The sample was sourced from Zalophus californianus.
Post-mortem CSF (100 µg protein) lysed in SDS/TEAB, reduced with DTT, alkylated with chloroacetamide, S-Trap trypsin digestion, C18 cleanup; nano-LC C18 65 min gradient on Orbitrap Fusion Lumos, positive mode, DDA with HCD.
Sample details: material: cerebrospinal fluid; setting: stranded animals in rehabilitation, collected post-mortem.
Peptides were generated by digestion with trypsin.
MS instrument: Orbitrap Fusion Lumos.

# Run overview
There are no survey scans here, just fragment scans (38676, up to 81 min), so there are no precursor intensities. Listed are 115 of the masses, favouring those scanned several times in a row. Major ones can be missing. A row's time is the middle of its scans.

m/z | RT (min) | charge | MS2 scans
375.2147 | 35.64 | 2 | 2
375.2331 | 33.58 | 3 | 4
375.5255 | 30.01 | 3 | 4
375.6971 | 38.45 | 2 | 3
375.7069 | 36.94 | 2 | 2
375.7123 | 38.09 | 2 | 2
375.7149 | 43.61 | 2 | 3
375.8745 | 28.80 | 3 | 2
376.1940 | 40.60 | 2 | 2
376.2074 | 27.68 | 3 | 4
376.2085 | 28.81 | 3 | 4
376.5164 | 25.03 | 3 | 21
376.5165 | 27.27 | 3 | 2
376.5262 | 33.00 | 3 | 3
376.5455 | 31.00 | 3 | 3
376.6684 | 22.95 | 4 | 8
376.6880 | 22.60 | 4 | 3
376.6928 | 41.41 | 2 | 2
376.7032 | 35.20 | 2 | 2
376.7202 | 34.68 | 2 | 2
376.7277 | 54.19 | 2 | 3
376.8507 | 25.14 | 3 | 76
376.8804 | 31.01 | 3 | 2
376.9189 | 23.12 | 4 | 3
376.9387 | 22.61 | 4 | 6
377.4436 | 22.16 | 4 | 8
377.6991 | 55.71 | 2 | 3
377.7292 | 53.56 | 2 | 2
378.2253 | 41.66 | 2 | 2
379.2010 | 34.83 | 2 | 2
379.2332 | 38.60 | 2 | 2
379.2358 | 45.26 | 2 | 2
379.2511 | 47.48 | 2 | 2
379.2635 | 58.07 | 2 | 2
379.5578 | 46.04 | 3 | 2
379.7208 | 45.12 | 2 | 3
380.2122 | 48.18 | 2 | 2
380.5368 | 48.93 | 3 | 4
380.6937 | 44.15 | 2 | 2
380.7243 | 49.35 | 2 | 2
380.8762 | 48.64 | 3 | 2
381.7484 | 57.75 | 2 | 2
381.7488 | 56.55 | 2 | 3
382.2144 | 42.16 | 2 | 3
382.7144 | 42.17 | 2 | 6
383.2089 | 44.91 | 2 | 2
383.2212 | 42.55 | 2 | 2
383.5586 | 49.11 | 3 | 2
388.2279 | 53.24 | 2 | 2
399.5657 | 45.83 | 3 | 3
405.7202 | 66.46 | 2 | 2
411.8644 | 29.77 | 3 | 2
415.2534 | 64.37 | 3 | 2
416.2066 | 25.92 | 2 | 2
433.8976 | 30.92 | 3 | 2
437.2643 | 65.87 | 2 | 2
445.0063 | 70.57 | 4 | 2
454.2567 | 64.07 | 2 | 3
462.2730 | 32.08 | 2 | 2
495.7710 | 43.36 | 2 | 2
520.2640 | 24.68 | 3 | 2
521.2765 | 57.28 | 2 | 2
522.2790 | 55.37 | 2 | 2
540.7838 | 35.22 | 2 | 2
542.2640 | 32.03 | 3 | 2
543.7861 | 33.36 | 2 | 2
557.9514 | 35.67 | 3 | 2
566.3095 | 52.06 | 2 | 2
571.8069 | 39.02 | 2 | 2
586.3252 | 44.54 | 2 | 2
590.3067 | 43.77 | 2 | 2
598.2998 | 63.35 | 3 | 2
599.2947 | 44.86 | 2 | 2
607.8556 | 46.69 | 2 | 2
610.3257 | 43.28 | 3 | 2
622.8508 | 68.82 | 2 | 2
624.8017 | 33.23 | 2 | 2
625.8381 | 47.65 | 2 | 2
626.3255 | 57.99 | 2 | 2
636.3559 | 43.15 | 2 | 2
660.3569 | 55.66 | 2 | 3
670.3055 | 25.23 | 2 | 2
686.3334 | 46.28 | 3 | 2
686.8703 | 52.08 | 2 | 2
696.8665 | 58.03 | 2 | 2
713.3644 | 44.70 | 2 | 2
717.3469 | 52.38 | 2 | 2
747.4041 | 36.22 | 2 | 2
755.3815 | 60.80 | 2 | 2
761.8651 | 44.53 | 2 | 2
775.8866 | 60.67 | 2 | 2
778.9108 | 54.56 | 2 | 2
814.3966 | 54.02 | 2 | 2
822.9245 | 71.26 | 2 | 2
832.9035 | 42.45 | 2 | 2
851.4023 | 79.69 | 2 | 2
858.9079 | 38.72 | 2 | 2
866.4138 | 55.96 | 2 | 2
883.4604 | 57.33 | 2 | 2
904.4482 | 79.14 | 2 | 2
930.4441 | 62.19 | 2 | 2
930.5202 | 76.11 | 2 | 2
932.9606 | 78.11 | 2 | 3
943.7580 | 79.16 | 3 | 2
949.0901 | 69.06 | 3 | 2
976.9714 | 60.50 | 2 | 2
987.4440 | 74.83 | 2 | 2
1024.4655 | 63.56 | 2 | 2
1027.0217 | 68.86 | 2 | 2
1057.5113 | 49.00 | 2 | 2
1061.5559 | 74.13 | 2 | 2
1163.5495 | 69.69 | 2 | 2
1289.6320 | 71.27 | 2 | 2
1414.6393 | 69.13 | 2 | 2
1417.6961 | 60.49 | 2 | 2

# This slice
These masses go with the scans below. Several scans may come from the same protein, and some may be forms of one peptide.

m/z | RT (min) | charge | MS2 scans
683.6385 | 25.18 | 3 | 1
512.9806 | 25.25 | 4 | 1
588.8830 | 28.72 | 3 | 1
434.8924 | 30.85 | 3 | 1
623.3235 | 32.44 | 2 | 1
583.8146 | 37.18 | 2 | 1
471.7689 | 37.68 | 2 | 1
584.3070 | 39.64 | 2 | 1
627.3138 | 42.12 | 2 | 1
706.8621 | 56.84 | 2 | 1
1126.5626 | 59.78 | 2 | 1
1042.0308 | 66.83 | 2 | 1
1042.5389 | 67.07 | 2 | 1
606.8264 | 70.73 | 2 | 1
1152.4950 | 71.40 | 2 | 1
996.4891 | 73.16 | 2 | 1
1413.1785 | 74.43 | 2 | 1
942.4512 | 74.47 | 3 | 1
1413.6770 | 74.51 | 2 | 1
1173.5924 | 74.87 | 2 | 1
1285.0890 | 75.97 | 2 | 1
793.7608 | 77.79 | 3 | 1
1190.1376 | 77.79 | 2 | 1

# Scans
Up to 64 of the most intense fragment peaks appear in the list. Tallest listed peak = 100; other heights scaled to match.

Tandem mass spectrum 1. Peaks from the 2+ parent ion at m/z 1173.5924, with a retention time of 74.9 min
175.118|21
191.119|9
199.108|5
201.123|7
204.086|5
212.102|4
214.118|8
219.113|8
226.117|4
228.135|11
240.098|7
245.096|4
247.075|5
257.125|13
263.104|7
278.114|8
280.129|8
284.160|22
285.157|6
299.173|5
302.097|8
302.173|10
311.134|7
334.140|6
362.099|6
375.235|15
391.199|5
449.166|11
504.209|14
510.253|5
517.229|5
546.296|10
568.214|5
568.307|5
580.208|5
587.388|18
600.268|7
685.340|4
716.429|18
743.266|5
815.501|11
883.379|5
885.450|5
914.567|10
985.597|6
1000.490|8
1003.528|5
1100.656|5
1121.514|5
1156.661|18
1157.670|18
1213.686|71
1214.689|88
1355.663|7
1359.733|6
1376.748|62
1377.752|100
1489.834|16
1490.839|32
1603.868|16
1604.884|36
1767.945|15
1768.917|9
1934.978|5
Identified fragments: 175.118 [y1], 191.119 [a2], 219.113 [b2], 278.114 [YGG internal], 285.157 [NAV internal], 302.097 [ADD internal], 334.140 [b3], 362.099 [DDM internal], 375.235 [y3], 391.199 [YNL internal], 449.166 [b4], 580.208 [b5], 587.388 [y5], 716.429 [y6], 743.266 [b6], 815.501 [y7], 914.567 [y8], 985.597 [y9], 1156.661 [y11], 1157.670 [y11 isotope], 1213.686 [y12], 1214.689 [y12 isotope], 1359.733 [y13-NH3], 1376.748 [y13], 1377.752 [y13 isotope], 1489.834 [y14], 1603.868 [y15]
Proposed peptides: {"FADDMYNLYGGNAVVELVTVR": "90%"}

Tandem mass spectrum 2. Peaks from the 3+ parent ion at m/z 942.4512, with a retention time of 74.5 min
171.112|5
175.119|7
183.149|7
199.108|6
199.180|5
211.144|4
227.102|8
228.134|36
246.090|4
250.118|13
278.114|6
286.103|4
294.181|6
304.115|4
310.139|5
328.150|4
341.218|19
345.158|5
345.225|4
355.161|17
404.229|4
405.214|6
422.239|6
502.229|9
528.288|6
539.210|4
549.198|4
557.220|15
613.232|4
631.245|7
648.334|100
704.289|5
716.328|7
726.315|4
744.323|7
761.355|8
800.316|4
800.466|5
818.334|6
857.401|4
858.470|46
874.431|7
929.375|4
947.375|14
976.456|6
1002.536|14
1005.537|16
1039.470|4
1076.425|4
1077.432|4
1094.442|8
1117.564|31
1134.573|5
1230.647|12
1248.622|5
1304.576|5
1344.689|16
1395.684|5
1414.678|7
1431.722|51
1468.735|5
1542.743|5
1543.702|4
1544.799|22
Identified fragments: 171.112 [PT-CO internal], 183.149 [IP-CO internal], 199.108 [PT internal], 211.144 [IP internal], 227.102 [PE internal], 246.090 [MN internal], 286.103 [b3-H2O], 294.181 [y2], 304.115 [b3], 310.139 [PTE-H2O internal], 328.150 [PTE internal], 345.158 [MNV internal], 355.161 [PEQ internal], 404.229 [y3-H2O], 405.214 [y3-NH3], 422.239 [y3], 502.229 [PEQF internal], 549.198 [b5], 557.220 [PTEGGD internal], 631.245 [b6-NH3], 648.334 [y5], 744.323 [b7-NH3], 761.355 [b7], 857.401 [b8-NH3], 858.470 [y7], 874.431 [b8], 976.456 [y17(2+)], 1005.537 [y8], 1117.564 [y9-NH3], 1134.573 [y9], 1248.622 [y10], 1395.684 [y11]
Proposed peptides: {"SSEMNVLIPTEGGDFNEFPIPEQFK": "99%"}

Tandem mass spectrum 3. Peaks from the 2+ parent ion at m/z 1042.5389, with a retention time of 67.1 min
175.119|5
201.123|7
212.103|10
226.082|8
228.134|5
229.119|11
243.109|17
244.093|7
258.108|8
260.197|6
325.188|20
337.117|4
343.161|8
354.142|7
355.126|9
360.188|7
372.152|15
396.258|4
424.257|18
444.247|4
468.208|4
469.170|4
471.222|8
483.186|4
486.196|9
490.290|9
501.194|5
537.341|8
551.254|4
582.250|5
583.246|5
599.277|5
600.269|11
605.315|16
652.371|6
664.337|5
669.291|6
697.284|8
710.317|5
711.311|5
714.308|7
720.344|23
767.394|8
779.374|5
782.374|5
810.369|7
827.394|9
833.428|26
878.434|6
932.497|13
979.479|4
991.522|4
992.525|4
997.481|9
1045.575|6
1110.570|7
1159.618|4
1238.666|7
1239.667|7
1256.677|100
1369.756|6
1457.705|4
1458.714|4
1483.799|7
Identified fragments: 201.123 [a2], 212.103 [PN internal], 226.082 [EN-H2O internal], 228.134 [NI internal], 229.119 [b2], 243.109 [NQ internal], 244.093 [EN internal], 258.108 [QE internal], 260.197 [y2], 325.188 [NIP internal], 343.161 [b3], 354.142 [ENQ-H2O internal], 372.152 [ENQ internal], 424.257 [PNLV internal], 471.222 [b4], 486.196 [NQEN internal], 490.290 [y4], 501.194 [ENQE internal], 537.341 [PNLVI internal], 582.250 [b5-H2O], 600.269 [b5], 605.315 [y5], 652.371 [PNLVID internal], 697.284 [b6-NH3], 714.308 [b6], 720.344 [y6], 810.369 [b7-NH3], 827.394 [b7], 833.428 [y7], 932.497 [y8], 1045.575 [y9], 1159.618 [y10], 1238.666 [y11-H2O], 1239.667 [y11-H2O isotope], 1256.677 [y11], 1369.756 [y12], 1483.799 [y13]
Proposed peptides: {"VENQENIPNLVIDDTELK via the M+1 peak": "99%"}

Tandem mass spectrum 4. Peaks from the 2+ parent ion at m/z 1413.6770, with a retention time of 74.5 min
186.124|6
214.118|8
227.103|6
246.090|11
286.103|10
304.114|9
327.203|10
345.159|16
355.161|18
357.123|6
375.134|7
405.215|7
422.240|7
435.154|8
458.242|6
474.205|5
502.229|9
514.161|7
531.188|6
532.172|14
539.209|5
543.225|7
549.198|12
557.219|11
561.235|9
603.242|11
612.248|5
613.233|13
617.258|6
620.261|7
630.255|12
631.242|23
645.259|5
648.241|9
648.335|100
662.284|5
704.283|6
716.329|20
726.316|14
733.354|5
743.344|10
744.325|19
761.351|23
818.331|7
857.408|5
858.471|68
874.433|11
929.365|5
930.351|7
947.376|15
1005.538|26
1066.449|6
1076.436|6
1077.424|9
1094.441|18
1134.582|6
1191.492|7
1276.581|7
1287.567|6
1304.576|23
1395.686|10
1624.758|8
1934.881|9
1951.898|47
Identified fragments: 186.124 [NV-CO internal], 214.118 [NV internal], 227.103 [PE internal], 246.090 [MN internal], 286.103 [b3-H2O], 304.114 [b3], 327.203 [NVL internal], 345.159 [MNV internal], 355.161 [PEQ internal], 357.123 [EMN-H2O internal], 375.134 [EMN internal], 405.215 [y3-NH3], 422.240 [y3], 435.154 [b4], 458.242 [MNVL internal], 474.205 [EMNV internal], 502.229 [PEQF internal], 531.188 [b5-H2O], 532.172 [b5-NH3], 549.198 [b5], 557.219 [PTEGGD internal], 630.255 [b6-H2O], 631.242 [b6-NH3], 648.335 [y5], 733.354 [a7], 743.344 [b7-H2O], 744.325 [b7-NH3], 761.351 [b7], 857.408 [b8-NH3], 858.471 [y7], 874.433 [b8], 1005.538 [y8], 1134.582 [y9], 1395.686 [y11], 1624.758 [y14], 1934.881 [y17-NH3], 1951.898 [y17]
Proposed peptides: {"SSEMNVLIPTEGGDFNEFPIPEQFK via the M+1 peak": "99%"}

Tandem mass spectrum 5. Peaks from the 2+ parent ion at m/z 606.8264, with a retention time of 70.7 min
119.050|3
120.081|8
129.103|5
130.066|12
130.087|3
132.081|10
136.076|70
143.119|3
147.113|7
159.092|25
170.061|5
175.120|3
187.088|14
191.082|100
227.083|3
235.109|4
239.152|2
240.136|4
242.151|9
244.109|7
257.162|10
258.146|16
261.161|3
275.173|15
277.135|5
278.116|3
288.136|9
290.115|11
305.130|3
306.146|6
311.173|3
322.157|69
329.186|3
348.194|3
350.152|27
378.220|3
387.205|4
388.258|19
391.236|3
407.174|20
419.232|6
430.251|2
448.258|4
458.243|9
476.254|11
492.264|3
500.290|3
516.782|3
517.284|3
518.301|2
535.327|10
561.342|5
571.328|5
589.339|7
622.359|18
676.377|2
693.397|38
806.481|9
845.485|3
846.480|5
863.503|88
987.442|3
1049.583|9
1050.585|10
Identified fragments: 120.081 [imm(F)], 129.103 [y1-H2O], 130.087 [y1-NH3], 136.076 [imm(Y)], 147.113 [y1], 159.092 [imm(W)], 235.109 [SF internal], 242.151 [LQ internal], 244.109 [WG internal], 257.162 [y2-H2O], 258.146 [y2-NH3], 261.161 [FL internal], 275.173 [y2], 288.136 [ASF-H2O internal], 306.146 [ASF internal], 322.157 [a2], 329.186 [GIAS internal], 348.194 [SFL internal], 350.152 [b2], 388.258 [y3], 407.174 [b3], 419.232 [IASF internal], 476.254 [SFLQ internal], 516.782 [y9-NH3(2+)], 517.284 [y9-NH3(2+) isotope], 518.301 [y4-NH3], 535.327 [y4], 622.359 [y5], 676.377 [y6-NH3], 693.397 [y6], 806.481 [y7], 845.485 [y8-H2O], 846.480 [y8-NH3], 863.503 [y8], 1049.583 [y9], 1050.585 [y9 isotope]
Proposed peptides: {"YWGIASFLQK": "99%"}

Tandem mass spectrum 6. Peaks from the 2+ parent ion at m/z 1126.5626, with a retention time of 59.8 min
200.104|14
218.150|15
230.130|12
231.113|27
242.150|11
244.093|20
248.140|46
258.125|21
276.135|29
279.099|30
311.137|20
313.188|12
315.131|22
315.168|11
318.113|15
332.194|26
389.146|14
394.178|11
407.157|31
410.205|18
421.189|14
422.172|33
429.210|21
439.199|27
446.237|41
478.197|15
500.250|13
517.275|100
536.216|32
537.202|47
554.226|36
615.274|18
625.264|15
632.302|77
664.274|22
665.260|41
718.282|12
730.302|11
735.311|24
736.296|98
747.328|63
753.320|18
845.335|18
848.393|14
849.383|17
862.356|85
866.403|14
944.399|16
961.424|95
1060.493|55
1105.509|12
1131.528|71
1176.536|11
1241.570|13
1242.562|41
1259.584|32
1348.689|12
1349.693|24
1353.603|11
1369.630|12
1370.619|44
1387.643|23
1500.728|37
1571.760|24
Identified fragments: -
Proposed peptides: unidentified
Part of the spectrum fits: QFYDQALQQAVVDDDANNAK (2+), giving 218.150 [y2], 276.135 [b2], 332.194 [y3], 439.199 [b3], 446.237 [y4], 517.275 [y5], 554.226 [b4], 632.302 [y6], 747.328 [y7], 753.320 [b6], 862.356 [y8], 866.403 [b7], 961.424 [y9], 1060.493 [y10], 1131.528 [y11], 1259.584 [y12], 1387.643 [y13], 1500.728 [y14], 1571.760 [y15]

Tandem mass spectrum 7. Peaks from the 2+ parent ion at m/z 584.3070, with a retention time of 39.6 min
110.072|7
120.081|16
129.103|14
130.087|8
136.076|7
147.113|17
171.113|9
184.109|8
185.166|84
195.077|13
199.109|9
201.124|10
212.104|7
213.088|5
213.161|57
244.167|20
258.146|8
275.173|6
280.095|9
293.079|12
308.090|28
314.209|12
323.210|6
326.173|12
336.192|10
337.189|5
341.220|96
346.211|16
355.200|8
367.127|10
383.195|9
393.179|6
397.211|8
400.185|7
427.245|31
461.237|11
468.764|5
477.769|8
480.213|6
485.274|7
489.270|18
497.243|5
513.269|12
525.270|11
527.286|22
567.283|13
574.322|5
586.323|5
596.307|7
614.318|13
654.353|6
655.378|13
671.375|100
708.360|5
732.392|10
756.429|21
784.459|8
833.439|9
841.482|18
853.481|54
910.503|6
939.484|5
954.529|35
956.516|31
Identified fragments: 129.103 [y1-H2O], 130.087 [y1-NH3], 147.113 [y1], 184.109 [a2], 195.077 [b2-NH3], 212.104 [b2], 258.146 [y2-NH3], 275.173 [y2], 326.173 [PLD internal], 336.192 [y6(2+)], 346.211 [y3], 367.127 [b4-NH3], 383.195 [PN(deam)GL internal], 397.211 [PLDA internal], 461.237 [y4], 480.213 [b5-NH3], 497.243 [b5], 525.270 [PLDAQ internal], 527.286 [y10(2+)], 574.322 [y5], 654.353 [y6-NH3], 671.375 [y6], 784.459 [y7], 841.482 [y8], 939.484 [y9-NH3], 956.516 [y9]
Proposed peptides: {"NPN(deam)GLPLDAQK": "99%"}

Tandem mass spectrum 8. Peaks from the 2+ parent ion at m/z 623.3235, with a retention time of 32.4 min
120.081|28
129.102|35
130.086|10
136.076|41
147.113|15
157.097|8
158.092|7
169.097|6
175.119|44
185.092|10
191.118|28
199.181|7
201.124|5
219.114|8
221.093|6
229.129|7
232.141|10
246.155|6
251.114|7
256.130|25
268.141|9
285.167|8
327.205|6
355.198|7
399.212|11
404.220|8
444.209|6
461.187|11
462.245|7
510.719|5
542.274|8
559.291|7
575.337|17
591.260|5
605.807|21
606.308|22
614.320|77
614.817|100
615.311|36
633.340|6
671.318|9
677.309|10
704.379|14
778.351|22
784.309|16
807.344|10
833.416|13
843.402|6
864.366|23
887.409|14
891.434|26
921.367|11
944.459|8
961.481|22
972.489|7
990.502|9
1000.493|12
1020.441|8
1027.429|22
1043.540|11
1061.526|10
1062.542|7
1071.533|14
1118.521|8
Identified fragments: 158.092 [y1-NH3], 175.119 [y1], 229.129 [y2-NH3], 246.155 [y2], 268.141 [b2-NH3], 285.167 [b2], 444.209 [b7(2+)], 462.245 [y4], 542.274 [b4], 559.291 [y9(2+)], 575.337 [y5], 614.320 [prec-H2O(2+)], 614.817 [prec-NH3(2+)], 671.318 [b5], 704.379 [y6], 833.416 [y7], 887.409 [b7], 944.459 [y8-NH3], 961.481 [y8], 1000.493 [b8], 1043.540 [a9], 1071.533 [b9]
Proposed peptides: {"QRQEELCLAR": "99%"}

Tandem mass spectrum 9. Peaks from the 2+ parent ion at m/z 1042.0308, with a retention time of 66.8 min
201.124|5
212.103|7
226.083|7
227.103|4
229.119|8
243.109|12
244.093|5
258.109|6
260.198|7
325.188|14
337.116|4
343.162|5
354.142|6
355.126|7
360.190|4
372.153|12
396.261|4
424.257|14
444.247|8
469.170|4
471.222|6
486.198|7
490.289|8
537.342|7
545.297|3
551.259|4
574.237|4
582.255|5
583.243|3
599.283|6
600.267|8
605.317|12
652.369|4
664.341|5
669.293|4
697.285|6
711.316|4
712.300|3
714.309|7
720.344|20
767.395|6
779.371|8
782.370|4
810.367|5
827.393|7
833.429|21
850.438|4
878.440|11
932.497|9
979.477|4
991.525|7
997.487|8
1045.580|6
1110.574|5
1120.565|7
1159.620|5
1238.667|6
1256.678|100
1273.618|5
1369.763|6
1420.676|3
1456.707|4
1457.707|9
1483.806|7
Identified fragments: 201.124 [a2], 212.103 [PN internal], 226.083 [EN-H2O internal], 229.119 [b2], 243.109 [NQ internal], 244.093 [EN internal], 258.109 [QE internal], 260.198 [y2], 325.188 [NIP internal], 343.162 [b3], 354.142 [ENQ-H2O internal], 372.153 [ENQ internal], 424.257 [PNLV internal], 471.222 [b4], 486.198 [NQEN internal], 490.289 [y4], 537.342 [PNLVI internal], 582.255 [b5-H2O], 583.243 [b5-NH3], 600.267 [b5], 605.317 [y5], 652.369 [PNLVID internal], 697.285 [b6-NH3], 714.309 [b6], 720.344 [y6], 810.367 [b7-NH3], 827.393 [b7], 833.429 [y7], 932.497 [y8], 1045.580 [y9], 1159.620 [y10], 1238.667 [y11-H2O], 1256.678 [y11], 1369.763 [y12], 1483.806 [y13]
Proposed peptides: {"VENQENIPNLVIDDTELK": "99%"}

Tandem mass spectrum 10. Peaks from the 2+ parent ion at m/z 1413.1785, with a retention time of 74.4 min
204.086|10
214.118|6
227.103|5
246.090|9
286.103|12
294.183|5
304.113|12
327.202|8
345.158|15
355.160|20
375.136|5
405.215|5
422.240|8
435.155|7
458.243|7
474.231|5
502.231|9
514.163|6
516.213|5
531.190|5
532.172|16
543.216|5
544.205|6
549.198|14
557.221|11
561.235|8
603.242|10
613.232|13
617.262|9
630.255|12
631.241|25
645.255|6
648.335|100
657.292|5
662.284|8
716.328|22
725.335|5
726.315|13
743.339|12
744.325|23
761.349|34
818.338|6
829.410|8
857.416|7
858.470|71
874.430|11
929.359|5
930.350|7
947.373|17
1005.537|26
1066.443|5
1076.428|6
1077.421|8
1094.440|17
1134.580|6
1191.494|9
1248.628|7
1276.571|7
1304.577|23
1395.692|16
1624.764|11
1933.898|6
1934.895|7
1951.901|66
Same neutral mass as scan 2, at another charge and at about the same time. Shared peaks include that scan's y2, y3, y5, y7, y8, y9, y10 and y11.
Identified fragments: 214.118 [NV internal], 227.103 [PE internal], 246.090 [MN internal], 286.103 [b3-H2O], 294.183 [y2], 304.113 [b3], 327.202 [NVL internal], 345.158 [MNV internal], 355.160 [PEQ internal], 405.215 [y3-NH3], 422.240 [y3], 435.155 [b4], 458.243 [MNVL internal], 502.231 [PEQF internal], 531.190 [b5-H2O], 532.172 [b5-NH3], 549.198 [b5], 557.221 [PTEGGD internal], 630.255 [b6-H2O], 631.241 [b6-NH3], 648.335 [y5], 743.339 [b7-H2O], 744.325 [b7-NH3], 761.349 [b7], 857.416 [b8-NH3], 858.470 [y7], 874.430 [b8], 1005.537 [y8], 1134.580 [y9], 1248.628 [y10], 1395.692 [y11], 1624.764 [y14], 1933.898 [y17-H2O], 1934.895 [y17-NH3], 1951.901 [y17]
Proposed peptides: {"SSEMNVLIPTEGGDFNEFPIPEQFK": "99%"}

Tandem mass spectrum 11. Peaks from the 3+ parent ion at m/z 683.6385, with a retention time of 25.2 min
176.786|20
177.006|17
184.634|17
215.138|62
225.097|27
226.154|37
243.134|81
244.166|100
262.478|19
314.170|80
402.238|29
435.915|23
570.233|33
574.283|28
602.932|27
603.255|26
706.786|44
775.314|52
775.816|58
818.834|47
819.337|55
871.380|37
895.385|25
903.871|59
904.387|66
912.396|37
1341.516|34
Identified fragments: 215.138 [a2], 225.097 [SH internal], 226.154 [y2-H2O], 243.134 [b2], 244.166 [y2], 314.170 [b3], 402.238 [y4], 570.233 [y10(2+)], 574.283 [y6], 706.786 [y13(2+)], 775.314 [y14(2+)], 775.816 [y14(2+) isotope], 818.834 [y15(2+)], 819.337 [y15(2+) isotope], 871.380 [y8], 895.385 [y17-NH3(2+)], 903.871 [y17(2+)], 1341.516 [y12]
Proposed peptides: {"LEAVSHASDMHC(cam)HGDSAPK": "99%"}

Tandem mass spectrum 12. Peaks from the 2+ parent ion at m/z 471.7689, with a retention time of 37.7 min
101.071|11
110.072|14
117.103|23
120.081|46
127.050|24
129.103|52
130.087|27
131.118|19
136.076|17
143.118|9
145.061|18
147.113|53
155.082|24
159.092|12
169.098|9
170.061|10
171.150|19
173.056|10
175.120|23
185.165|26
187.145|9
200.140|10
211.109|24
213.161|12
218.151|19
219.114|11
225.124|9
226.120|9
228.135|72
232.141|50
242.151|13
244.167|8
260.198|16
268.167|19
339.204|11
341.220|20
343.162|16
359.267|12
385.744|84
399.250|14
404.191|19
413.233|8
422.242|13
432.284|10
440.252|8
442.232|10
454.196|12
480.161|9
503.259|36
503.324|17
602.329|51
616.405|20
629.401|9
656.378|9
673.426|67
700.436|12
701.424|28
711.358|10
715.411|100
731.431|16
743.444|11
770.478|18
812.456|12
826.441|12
Identified fragments: 129.103 [y1-H2O], 130.087 [y1-NH3], 145.061 [a2], 147.113 [y1], 173.056 [b2], 200.140 [y2-H2O], 218.151 [y2], 242.151 [GLA internal], 268.167 [PGL internal], 339.204 [PGLA internal], 385.744 [y8(2+)], 432.284 [y4], 440.252 [PGLAT internal], 503.324 [y5], 616.405 [y6], 673.426 [y7], 770.478 [y8]
Proposed peptides: {"GDPGLATIAK": "99%"}

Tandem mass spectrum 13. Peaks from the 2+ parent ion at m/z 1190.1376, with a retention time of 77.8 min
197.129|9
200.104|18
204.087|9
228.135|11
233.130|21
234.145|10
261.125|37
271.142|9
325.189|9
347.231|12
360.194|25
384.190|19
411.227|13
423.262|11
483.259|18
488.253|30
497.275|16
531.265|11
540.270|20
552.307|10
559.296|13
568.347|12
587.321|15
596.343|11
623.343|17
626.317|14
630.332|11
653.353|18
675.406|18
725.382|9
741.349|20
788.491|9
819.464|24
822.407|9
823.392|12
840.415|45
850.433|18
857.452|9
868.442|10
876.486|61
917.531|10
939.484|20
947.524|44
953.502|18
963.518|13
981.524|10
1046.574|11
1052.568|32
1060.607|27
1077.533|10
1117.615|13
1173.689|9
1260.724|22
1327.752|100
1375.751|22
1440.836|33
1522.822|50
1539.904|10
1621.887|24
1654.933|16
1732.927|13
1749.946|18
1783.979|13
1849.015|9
Identified fragments: 200.104 [b3], 228.135 [VQ internal], 233.130 [PY-CO internal], 261.125 [PY internal], 271.142 [b4], 325.189 [AGPV internal], 360.194 [PYV internal], 423.262 [y3], 488.253 [PYVQ internal], 552.307 [y4], 587.321 [PYVQV internal], 623.343 [y5], 630.332 [b7], 819.464 [y7], 857.452 [b9], 876.486 [y8], 947.524 [y9], 1060.607 [y10], 1173.689 [y11], 1260.724 [y12], 1375.751 [y13], 1522.822 [y14], 1621.887 [y15], 1732.927 [y16-NH3], 1749.946 [y16], 1849.015 [y17]
Proposed peptides: {"AGAAPYVQVFDSLLAGPVAEYLK": "99%"}
Probable co-eluting peptide: VPTANLEDVLPLAEEINTILSK (2+), giving 197.129 [b2], 234.145 [y2], 347.231 [y3], 483.259 [b5], 596.343 [b6], 675.406 [y6], 725.382 [b7], 788.491 [y7], 840.415 [b8], 917.531 [y8], 939.484 [b9], 1046.574 [y9], 1052.568 [b10], 1117.615 [y10], 1327.752 [y12], 1440.836 [y13], 1539.904 [y14], 1654.933 [y15], 1783.979 [y16]

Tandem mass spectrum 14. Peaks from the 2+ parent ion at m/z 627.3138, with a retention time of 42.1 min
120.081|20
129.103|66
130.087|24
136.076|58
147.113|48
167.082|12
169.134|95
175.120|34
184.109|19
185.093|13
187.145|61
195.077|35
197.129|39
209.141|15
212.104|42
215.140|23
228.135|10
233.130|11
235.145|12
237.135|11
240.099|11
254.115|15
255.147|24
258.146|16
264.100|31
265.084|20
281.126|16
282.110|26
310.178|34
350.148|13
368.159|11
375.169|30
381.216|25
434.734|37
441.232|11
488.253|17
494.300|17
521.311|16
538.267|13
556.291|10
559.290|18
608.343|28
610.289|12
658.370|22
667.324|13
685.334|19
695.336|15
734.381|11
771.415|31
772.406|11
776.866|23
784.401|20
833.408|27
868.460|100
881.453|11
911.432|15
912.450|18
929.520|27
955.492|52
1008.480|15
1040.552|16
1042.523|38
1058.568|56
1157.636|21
Identified fragments: 129.103 [y1-H2O], 130.087 [y1-NH3], 136.076 [imm(Y)], 147.113 [y1], 184.109 [a2], 195.077 [b2-NH3], 212.104 [b2], 281.126 [b3-H2O], 282.110 [b3-NH3], 310.178 [y2], 368.159 [b4-H2O], 375.169 [PYN internal], 381.216 [y3], 434.734 [y7(2+)], 488.253 [PYNL internal], 494.300 [y4], 559.290 [PYNLA internal], 608.343 [y5], 771.415 [y6], 868.460 [y7], 955.492 [y8], 1042.523 [y9]
Proposed peptides: {"NPSSPYNLAYK": "99%"}

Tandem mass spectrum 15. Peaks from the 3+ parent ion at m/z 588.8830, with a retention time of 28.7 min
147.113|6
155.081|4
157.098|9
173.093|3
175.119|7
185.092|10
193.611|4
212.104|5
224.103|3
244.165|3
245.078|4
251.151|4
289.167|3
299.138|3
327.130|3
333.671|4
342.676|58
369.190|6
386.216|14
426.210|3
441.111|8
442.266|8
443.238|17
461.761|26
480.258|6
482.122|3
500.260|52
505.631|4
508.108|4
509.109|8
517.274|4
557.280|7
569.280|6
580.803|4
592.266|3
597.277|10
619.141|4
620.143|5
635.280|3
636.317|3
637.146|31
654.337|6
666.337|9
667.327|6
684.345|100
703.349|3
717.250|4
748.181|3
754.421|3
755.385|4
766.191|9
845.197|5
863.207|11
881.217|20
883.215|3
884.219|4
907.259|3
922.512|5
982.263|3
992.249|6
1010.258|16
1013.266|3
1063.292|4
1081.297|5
Identified fragments: -
Proposed peptides: unknown

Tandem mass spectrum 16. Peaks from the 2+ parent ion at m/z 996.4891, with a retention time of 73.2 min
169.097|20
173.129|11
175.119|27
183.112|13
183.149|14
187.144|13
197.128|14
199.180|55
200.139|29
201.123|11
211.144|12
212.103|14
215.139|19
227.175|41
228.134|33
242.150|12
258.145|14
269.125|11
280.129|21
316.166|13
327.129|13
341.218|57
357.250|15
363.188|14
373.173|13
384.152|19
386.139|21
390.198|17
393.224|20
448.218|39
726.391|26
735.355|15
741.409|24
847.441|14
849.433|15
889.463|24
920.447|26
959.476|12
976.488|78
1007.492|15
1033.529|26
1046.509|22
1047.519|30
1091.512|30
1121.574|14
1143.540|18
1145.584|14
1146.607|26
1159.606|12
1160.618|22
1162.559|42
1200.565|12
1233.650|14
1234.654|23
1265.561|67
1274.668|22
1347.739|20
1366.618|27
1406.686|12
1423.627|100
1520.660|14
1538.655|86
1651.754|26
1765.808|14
Identified fragments: 175.119 [y1], 199.180 [a2], 200.139 [LN-CO internal], 227.175 [b2], 228.134 [LN internal], 341.218 [b3], 393.224 [y3], 726.391 [y6], 889.463 [y7], 959.476 [y8-NH3], 976.488 [y8], 1091.512 [y9], 1162.559 [y10], 1265.561 [y11], 1366.618 [y12], 1423.627 [y13], 1520.660 [y14-H2O], 1538.655 [y14], 1651.754 [y15], 1765.808 [y16]
Proposed peptides: {"LLNLDGTCADSYSFVFAR": "90%"}

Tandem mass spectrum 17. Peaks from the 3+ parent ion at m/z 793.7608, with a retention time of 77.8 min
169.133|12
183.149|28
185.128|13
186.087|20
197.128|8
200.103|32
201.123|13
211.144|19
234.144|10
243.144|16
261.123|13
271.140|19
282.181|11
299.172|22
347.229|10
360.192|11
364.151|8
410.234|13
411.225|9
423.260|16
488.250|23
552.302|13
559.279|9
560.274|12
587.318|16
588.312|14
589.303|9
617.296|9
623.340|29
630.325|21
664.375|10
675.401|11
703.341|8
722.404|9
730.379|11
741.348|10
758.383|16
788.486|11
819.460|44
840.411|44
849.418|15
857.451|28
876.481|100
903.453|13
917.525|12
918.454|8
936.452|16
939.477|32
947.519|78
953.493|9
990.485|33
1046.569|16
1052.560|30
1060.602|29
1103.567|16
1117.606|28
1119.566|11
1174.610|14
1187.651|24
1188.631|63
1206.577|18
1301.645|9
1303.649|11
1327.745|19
Same neutral mass as scan 13, at another charge and at about the same time. Shared peaks include scan 13's b9, y3, y4, y5, y7, y8, y9 and y10.
Identified fragments: 185.128 [LA internal], 200.103 [b3], 201.123 [SL internal], 243.144 [a4], 261.123 [PY internal], 271.140 [b4], 360.192 [PYV internal], 364.151 [AEY internal], 410.234 [y7(2+)], 423.260 [y3], 488.250 [PYVQ internal], 552.302 [y4], 560.274 [PVAEY internal], 587.318 [PYVQV internal], 623.340 [y5], 630.325 [b7], 722.404 [y6], 758.383 [b8], 819.460 [y7], 857.451 [b9], 876.481 [y8], 947.519 [y9], 1060.602 [y10], 1206.577 [b12], 1301.645 [b13-H2O]
Proposed peptides: {"AGAAPYVQVFDSLLAGPVAEYLK": "99%"}
Probable co-eluting peptide: VPTANLEDVLPLAEEINTILSK (3+), giving 197.128 [b2], 234.144 [y2], 347.229 [y3], 675.401 [y6], 788.486 [y7], 840.411 [b8], 917.525 [y8], 939.477 [b9], 1046.569 [y9], 1052.560 [b10], 1117.606 [y10], 1327.745 [y12]

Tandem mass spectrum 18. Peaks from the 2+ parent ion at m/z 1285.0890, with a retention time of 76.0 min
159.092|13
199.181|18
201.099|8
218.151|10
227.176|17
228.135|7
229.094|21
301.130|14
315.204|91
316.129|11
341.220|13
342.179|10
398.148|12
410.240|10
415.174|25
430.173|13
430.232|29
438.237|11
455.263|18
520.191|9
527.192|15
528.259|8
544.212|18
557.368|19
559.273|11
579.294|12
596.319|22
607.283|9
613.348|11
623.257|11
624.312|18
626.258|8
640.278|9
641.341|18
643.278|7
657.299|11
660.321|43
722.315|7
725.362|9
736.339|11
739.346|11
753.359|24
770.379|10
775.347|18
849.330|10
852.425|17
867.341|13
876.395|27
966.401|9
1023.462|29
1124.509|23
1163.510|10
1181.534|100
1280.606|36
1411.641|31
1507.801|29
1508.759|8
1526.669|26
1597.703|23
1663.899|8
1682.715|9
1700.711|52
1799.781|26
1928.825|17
Identified fragments: 159.092 [imm(W)], 199.181 [a2], 201.099 [NN-CO internal], 218.151 [y2], 227.176 [b2], 228.135 [LN internal], 229.094 [NN internal], 301.130 [NW internal], 315.204 [y3], 316.129 [WE internal], 341.220 [b3], 342.179 [LNN internal], 415.174 [NNW internal], 430.173 [NWE internal], 430.232 [y4], 438.237 [b4-NH3], 455.263 [b4], 528.259 [LNNW internal], 544.212 [NNWE internal], 559.273 [y5], 613.348 [a5], 624.312 [b5-NH3], 641.341 [b5], 660.321 [y6], 753.359 [b6-NH3], 770.379 [b6], 775.347 [y7], 852.425 [b7-NH3], 876.395 [y8], 1023.462 [y9], 1124.509 [y10], 1163.510 [y11-H2O], 1181.534 [y11], 1280.606 [y12], 1411.641 [y13], 1526.669 [y14], 1597.703 [y15], 1682.715 [y16-H2O], 1700.711 [y16], 1799.781 [y17], 1928.825 [y18]
Proposed peptides: {"LLNNWEVCADMVGTFTDTEDPAK": "99%"}

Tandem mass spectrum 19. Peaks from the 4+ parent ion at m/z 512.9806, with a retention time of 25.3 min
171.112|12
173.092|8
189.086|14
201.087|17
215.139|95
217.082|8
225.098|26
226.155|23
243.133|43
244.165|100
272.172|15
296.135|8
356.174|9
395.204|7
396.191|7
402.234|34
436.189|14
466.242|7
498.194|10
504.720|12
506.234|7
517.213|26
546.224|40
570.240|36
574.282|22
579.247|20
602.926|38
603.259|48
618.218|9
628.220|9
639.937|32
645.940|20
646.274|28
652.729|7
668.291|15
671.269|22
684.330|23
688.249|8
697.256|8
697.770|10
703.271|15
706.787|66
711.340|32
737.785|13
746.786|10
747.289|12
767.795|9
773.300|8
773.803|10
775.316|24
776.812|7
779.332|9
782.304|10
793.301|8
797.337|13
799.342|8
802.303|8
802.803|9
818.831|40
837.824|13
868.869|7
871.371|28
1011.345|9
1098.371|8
The same neutral mass as scan 11, at another charge and at about the same time. Recurring here: that scan's y2, y4, y6, y8, y10(2+), y13(2+), y14(2+) and y15(2+).
Identified fragments: 171.112 [AV internal], 173.092 [EA-CO internal], 201.087 [EA internal], 215.139 [a2], 225.098 [SH internal], 226.155 [y2-H2O], 243.133 [b2], 244.165 [y2], 296.135 [SHA internal], 356.174 [y7(2+)], 395.204 [AVSH internal], 402.234 [y4], 436.189 [y8(2+)], 504.720 [y9(2+)], 517.213 [y14(3+)], 546.224 [y15(3+)], 570.240 [y10(2+)], 574.282 [y6], 579.247 [y16(3+)], 602.926 [y17(3+)], 603.259 [y17(3+) isotope], 645.940 [y18(3+)], 646.274 [y18(3+) isotope], 671.269 [y12(2+)], 706.787 [y13(2+)], 711.340 [y7], 775.316 [y14(2+)], 818.831 [y15(2+)], 871.371 [y8]
Proposed peptides: {"LEAVSHASDMHC(cam)HGDSAPK": "99%"}

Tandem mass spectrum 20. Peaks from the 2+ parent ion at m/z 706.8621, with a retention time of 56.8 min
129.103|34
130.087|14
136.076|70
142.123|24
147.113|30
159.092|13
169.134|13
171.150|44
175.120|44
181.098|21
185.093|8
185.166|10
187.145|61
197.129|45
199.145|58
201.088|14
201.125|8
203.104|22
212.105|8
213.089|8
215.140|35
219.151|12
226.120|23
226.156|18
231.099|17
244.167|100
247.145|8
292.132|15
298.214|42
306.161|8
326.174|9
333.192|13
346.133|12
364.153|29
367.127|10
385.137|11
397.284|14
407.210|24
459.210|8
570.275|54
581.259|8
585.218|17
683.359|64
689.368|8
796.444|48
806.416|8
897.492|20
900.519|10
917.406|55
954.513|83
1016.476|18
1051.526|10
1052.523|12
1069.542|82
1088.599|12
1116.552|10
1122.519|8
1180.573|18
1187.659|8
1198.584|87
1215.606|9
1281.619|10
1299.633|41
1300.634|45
Identified fragments: 136.076 [imm(Y)], 175.120 [y1], 187.145 [a2], 197.129 [b2-H2O], 203.104 [TE-CO internal], 213.089 [TE-H2O internal], 215.140 [b2], 231.099 [TE internal], 306.161 [y2], 326.174 [b3-H2O], 407.210 [y3], 459.210 [b4], 570.275 [y4], 683.359 [y5], 796.444 [y6], 897.492 [y7], 954.513 [y8], 1051.526 [y9-H2O], 1052.523 [y9-NH3], 1069.542 [y9], 1180.573 [y10-H2O], 1198.584 [y10], 1281.619 [y11-H2O], 1299.633 [y11], 1300.634 [y11 isotope]
Proposed peptides: {"ITEDGTLLYTMR": "99%"}

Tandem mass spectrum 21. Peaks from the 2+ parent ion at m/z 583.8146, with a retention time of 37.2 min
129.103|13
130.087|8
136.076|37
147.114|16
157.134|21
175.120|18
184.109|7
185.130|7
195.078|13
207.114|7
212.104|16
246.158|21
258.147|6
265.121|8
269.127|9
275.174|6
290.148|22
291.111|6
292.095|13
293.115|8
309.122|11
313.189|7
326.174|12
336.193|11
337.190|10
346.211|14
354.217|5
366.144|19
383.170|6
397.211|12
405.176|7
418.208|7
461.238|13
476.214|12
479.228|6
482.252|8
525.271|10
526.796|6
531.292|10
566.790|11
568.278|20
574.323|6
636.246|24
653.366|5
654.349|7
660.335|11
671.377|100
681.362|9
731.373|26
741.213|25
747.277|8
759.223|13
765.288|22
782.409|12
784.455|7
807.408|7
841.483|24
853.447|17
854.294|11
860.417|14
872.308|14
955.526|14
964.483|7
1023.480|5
Compared with scan 7, this peptide measures about 0.98 Da lighter. Recurring here: scan 7's y2, y3, y4, y5, y6, y6(2+), y7 and y8. Shifted by that mass, divided by the ion's charge: that scan's y9 to 955.526, y10(2+) to 526.796.
Identified fragments: 129.103 [y1-H2O], 130.087 [y1-NH3], 147.114 [y1], 184.109 [a2], 195.078 [b2-NH3], 212.104 [b2], 258.147 [y2-NH3], 269.127 [PNG internal], 275.174 [y2], 309.122 [b3-NH3], 326.174 [PLD internal], 336.193 [y6(2+)], 346.211 [y3], 366.144 [b4-NH3], 383.170 [b4], 397.211 [PLDA internal], 461.238 [y4], 479.228 [b5-NH3], 525.271 [PLDAQ internal], 526.796 [y10(2+)], 574.323 [y5], 653.366 [y6-H2O], 654.349 [y6-NH3], 671.377 [y6], 784.455 [y7], 841.483 [y8], 955.526 [y9]
Proposed peptides: {"NPNGLPLDAQK": "99%"}
Probable co-eluting peptide: AAYEAELGDAR (2+), giving 175.120 [y1], 246.158 [y2], 418.208 [y4], 531.292 [y5], 660.335 [y6], 731.373 [y7], 860.417 [y8], 1023.480 [y9]

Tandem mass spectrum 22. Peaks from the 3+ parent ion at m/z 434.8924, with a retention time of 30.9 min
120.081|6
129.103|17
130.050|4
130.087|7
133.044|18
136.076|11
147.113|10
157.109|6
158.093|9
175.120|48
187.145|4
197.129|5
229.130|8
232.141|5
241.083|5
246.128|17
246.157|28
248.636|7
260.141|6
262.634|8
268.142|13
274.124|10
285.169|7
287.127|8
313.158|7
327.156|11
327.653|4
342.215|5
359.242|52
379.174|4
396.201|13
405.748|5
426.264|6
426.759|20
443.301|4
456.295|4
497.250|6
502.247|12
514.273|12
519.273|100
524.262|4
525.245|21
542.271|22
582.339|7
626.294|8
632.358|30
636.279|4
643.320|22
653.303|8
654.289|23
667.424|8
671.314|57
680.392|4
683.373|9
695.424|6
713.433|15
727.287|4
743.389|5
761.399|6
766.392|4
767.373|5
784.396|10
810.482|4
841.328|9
Compared with scan 8, the neutral mass is about 57.02 Da heavier. Recurring here: scan 8's b2, b4, b5, y1 and y2. Shifted by that mass: scan 8's y4 to 519.273, y5 to 632.358, y6 to 761.399.
Identified fragments: 133.044 [imm(C(cam))], 157.109 [y1-H2O], 158.093 [y1-NH3], 175.120 [y1], 229.130 [y2-NH3], 246.128 [LC(cam)-CO internal], 246.157 [y2], 260.141 [y4(2+)], 262.634 [b4-H2O(2+)], 268.142 [b2-NH3], 274.124 [LC(cam) internal], 285.169 [b2], 327.156 [b5-H2O(2+)], 342.215 [y3-NH3], 359.242 [y3], 396.201 [b3-NH3], 502.247 [y4-NH3], 514.273 [a4], 519.273 [y4], 524.262 [b4-H2O], 525.245 [b4-NH3], 542.271 [b4], 632.358 [y5], 643.320 [a5], 653.303 [b5-H2O], 654.289 [b5-NH3], 671.314 [b5], 743.389 [y6-H2O], 761.399 [y6], 766.392 [b6-H2O], 767.373 [b6-NH3], 784.396 [b6]
Proposed peptides: {"QRQEELC(cam)LAR": "99%"}

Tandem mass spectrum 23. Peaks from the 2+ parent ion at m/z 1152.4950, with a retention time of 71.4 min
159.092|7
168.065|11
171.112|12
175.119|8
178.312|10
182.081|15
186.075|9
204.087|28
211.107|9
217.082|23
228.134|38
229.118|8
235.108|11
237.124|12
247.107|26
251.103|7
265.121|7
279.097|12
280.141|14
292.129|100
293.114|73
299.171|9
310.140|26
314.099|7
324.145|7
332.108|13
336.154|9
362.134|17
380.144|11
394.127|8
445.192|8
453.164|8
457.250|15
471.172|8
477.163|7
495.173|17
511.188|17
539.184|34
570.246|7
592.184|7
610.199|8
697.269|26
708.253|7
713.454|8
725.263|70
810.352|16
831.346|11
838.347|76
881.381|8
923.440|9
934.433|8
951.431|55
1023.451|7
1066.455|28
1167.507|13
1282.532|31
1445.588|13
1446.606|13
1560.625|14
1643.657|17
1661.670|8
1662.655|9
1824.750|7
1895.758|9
Identified fragments: 159.092 [imm(W)], 171.112 [AV internal], 182.081 [y1], 217.082 [DT internal], 228.134 [VQ internal], 229.118 [ID internal], 235.108 [YA internal], 251.103 [DY-CO internal], 279.097 [DY internal], 292.129 [y2-H2O], 293.114 [y2-NH3], 299.171 [AVQ internal], 310.140 [y2], 314.099 [DTD-H2O internal], 324.145 [HW internal], 332.108 [DTD internal], 336.154 [TYA internal], 362.134 [TDY-H2O internal], 380.144 [TDY internal], 394.127 [DYD internal], 445.192 [IDTD internal], 495.173 [DTDY internal], 511.188 [a5], 539.184 [b5], 697.269 [a6], 725.263 [b6], 810.352 [a7], 831.346 [b14(2+)], 838.347 [b7], 923.440 [a8], 951.431 [b8], 1066.455 [b9], 1167.507 [b10], 1282.532 [b11], 1445.588 [b12], 1560.625 [b13], 1643.657 [b14-H2O], 1661.670 [b14], 1895.758 [b16]
Proposed peptides: {"GNDDHWIIDTDYDTYAVQY": "99%"}

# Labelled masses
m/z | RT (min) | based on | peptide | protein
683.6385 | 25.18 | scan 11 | LEAVSHASDMHC(cam)HGDSAPK | CAP1
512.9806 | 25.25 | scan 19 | LEAVSHASDMHC(cam)HGDSAPK | CAP1
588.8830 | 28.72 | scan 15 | not assigned | -
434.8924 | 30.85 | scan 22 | QRQEELC(cam)LAR | RBP4
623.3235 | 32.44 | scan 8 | QRQEELCLAR | RBP4
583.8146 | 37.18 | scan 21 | NPNGLPLDAQK | RBP4
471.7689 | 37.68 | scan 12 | GDPGLATIAK | GABRA1
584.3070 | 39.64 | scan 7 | NPN(deam)GLPLDAQK | RBP4
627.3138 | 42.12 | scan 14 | NPSSPYNLAYK | ATP6AP2
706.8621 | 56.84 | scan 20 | ITEDGTLLYTMR | GABRA1
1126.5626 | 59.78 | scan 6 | not assigned | -
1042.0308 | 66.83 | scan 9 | VENQENIPNLVIDDTELK | CAP1
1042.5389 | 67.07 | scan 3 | VENQENIPNLVIDDTELK via the M+1 peak | CAP1
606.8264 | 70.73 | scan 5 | YWGIASFLQK | RBP4
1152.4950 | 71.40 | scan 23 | GNDDHWIIDTDYDTYAVQY | RBP4
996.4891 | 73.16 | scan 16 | LLNLDGTCADSYSFVFAR | RBP4
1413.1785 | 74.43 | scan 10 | SSEMNVLIPTEGGDFNEFPIPEQFK | CAP1
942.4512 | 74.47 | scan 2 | SSEMNVLIPTEGGDFNEFPIPEQFK | CAP1
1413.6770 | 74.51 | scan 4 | SSEMNVLIPTEGGDFNEFPIPEQFK via the M+1 peak | CAP1
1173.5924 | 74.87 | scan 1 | FADDMYNLYGGNAVVELVTVR | ATP6AP2
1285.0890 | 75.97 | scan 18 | LLNNWEVCADMVGTFTDTEDPAK | RBP4
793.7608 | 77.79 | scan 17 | AGAAPYVQVFDSLLAGPVAEYLK | CAP1
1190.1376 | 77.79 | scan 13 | AGAAPYVQVFDSLLAGPVAEYLK | CAP1

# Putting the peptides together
- Scans 1 and 14: 2 peptides of Renin receptor (ATP6AP2, A0A6J2E5V3). These scans cover residues 248-268 and 289-299 of its 351 residues.
- Scans 2, 3, 4, 9, 10, 11, 13, 17 and 19: 4 peptides of Adenylyl cyclase-associated protein (CAP1, A0A6J2E6C3). These scans cover residues 18-59, 330-347 and 433-457 of its 474 residues.
- Scans 5, 7, 8, 16, 18, 21, 22 and 23: 6 peptides of Retinol-binding protein (RBP4, A0A6J2D9M0). These scans cover residues 81-103, 108-136, 140-168 and 172-181 of its 201 residues.
- Scans 12 and 20: 2 peptides of Gamma-aminobutyric acid receptor subunit alpha-1 (GABRA1, A0A6J2E9Y0). These scans cover residues 148-159 and 382-391 of its 456 residues.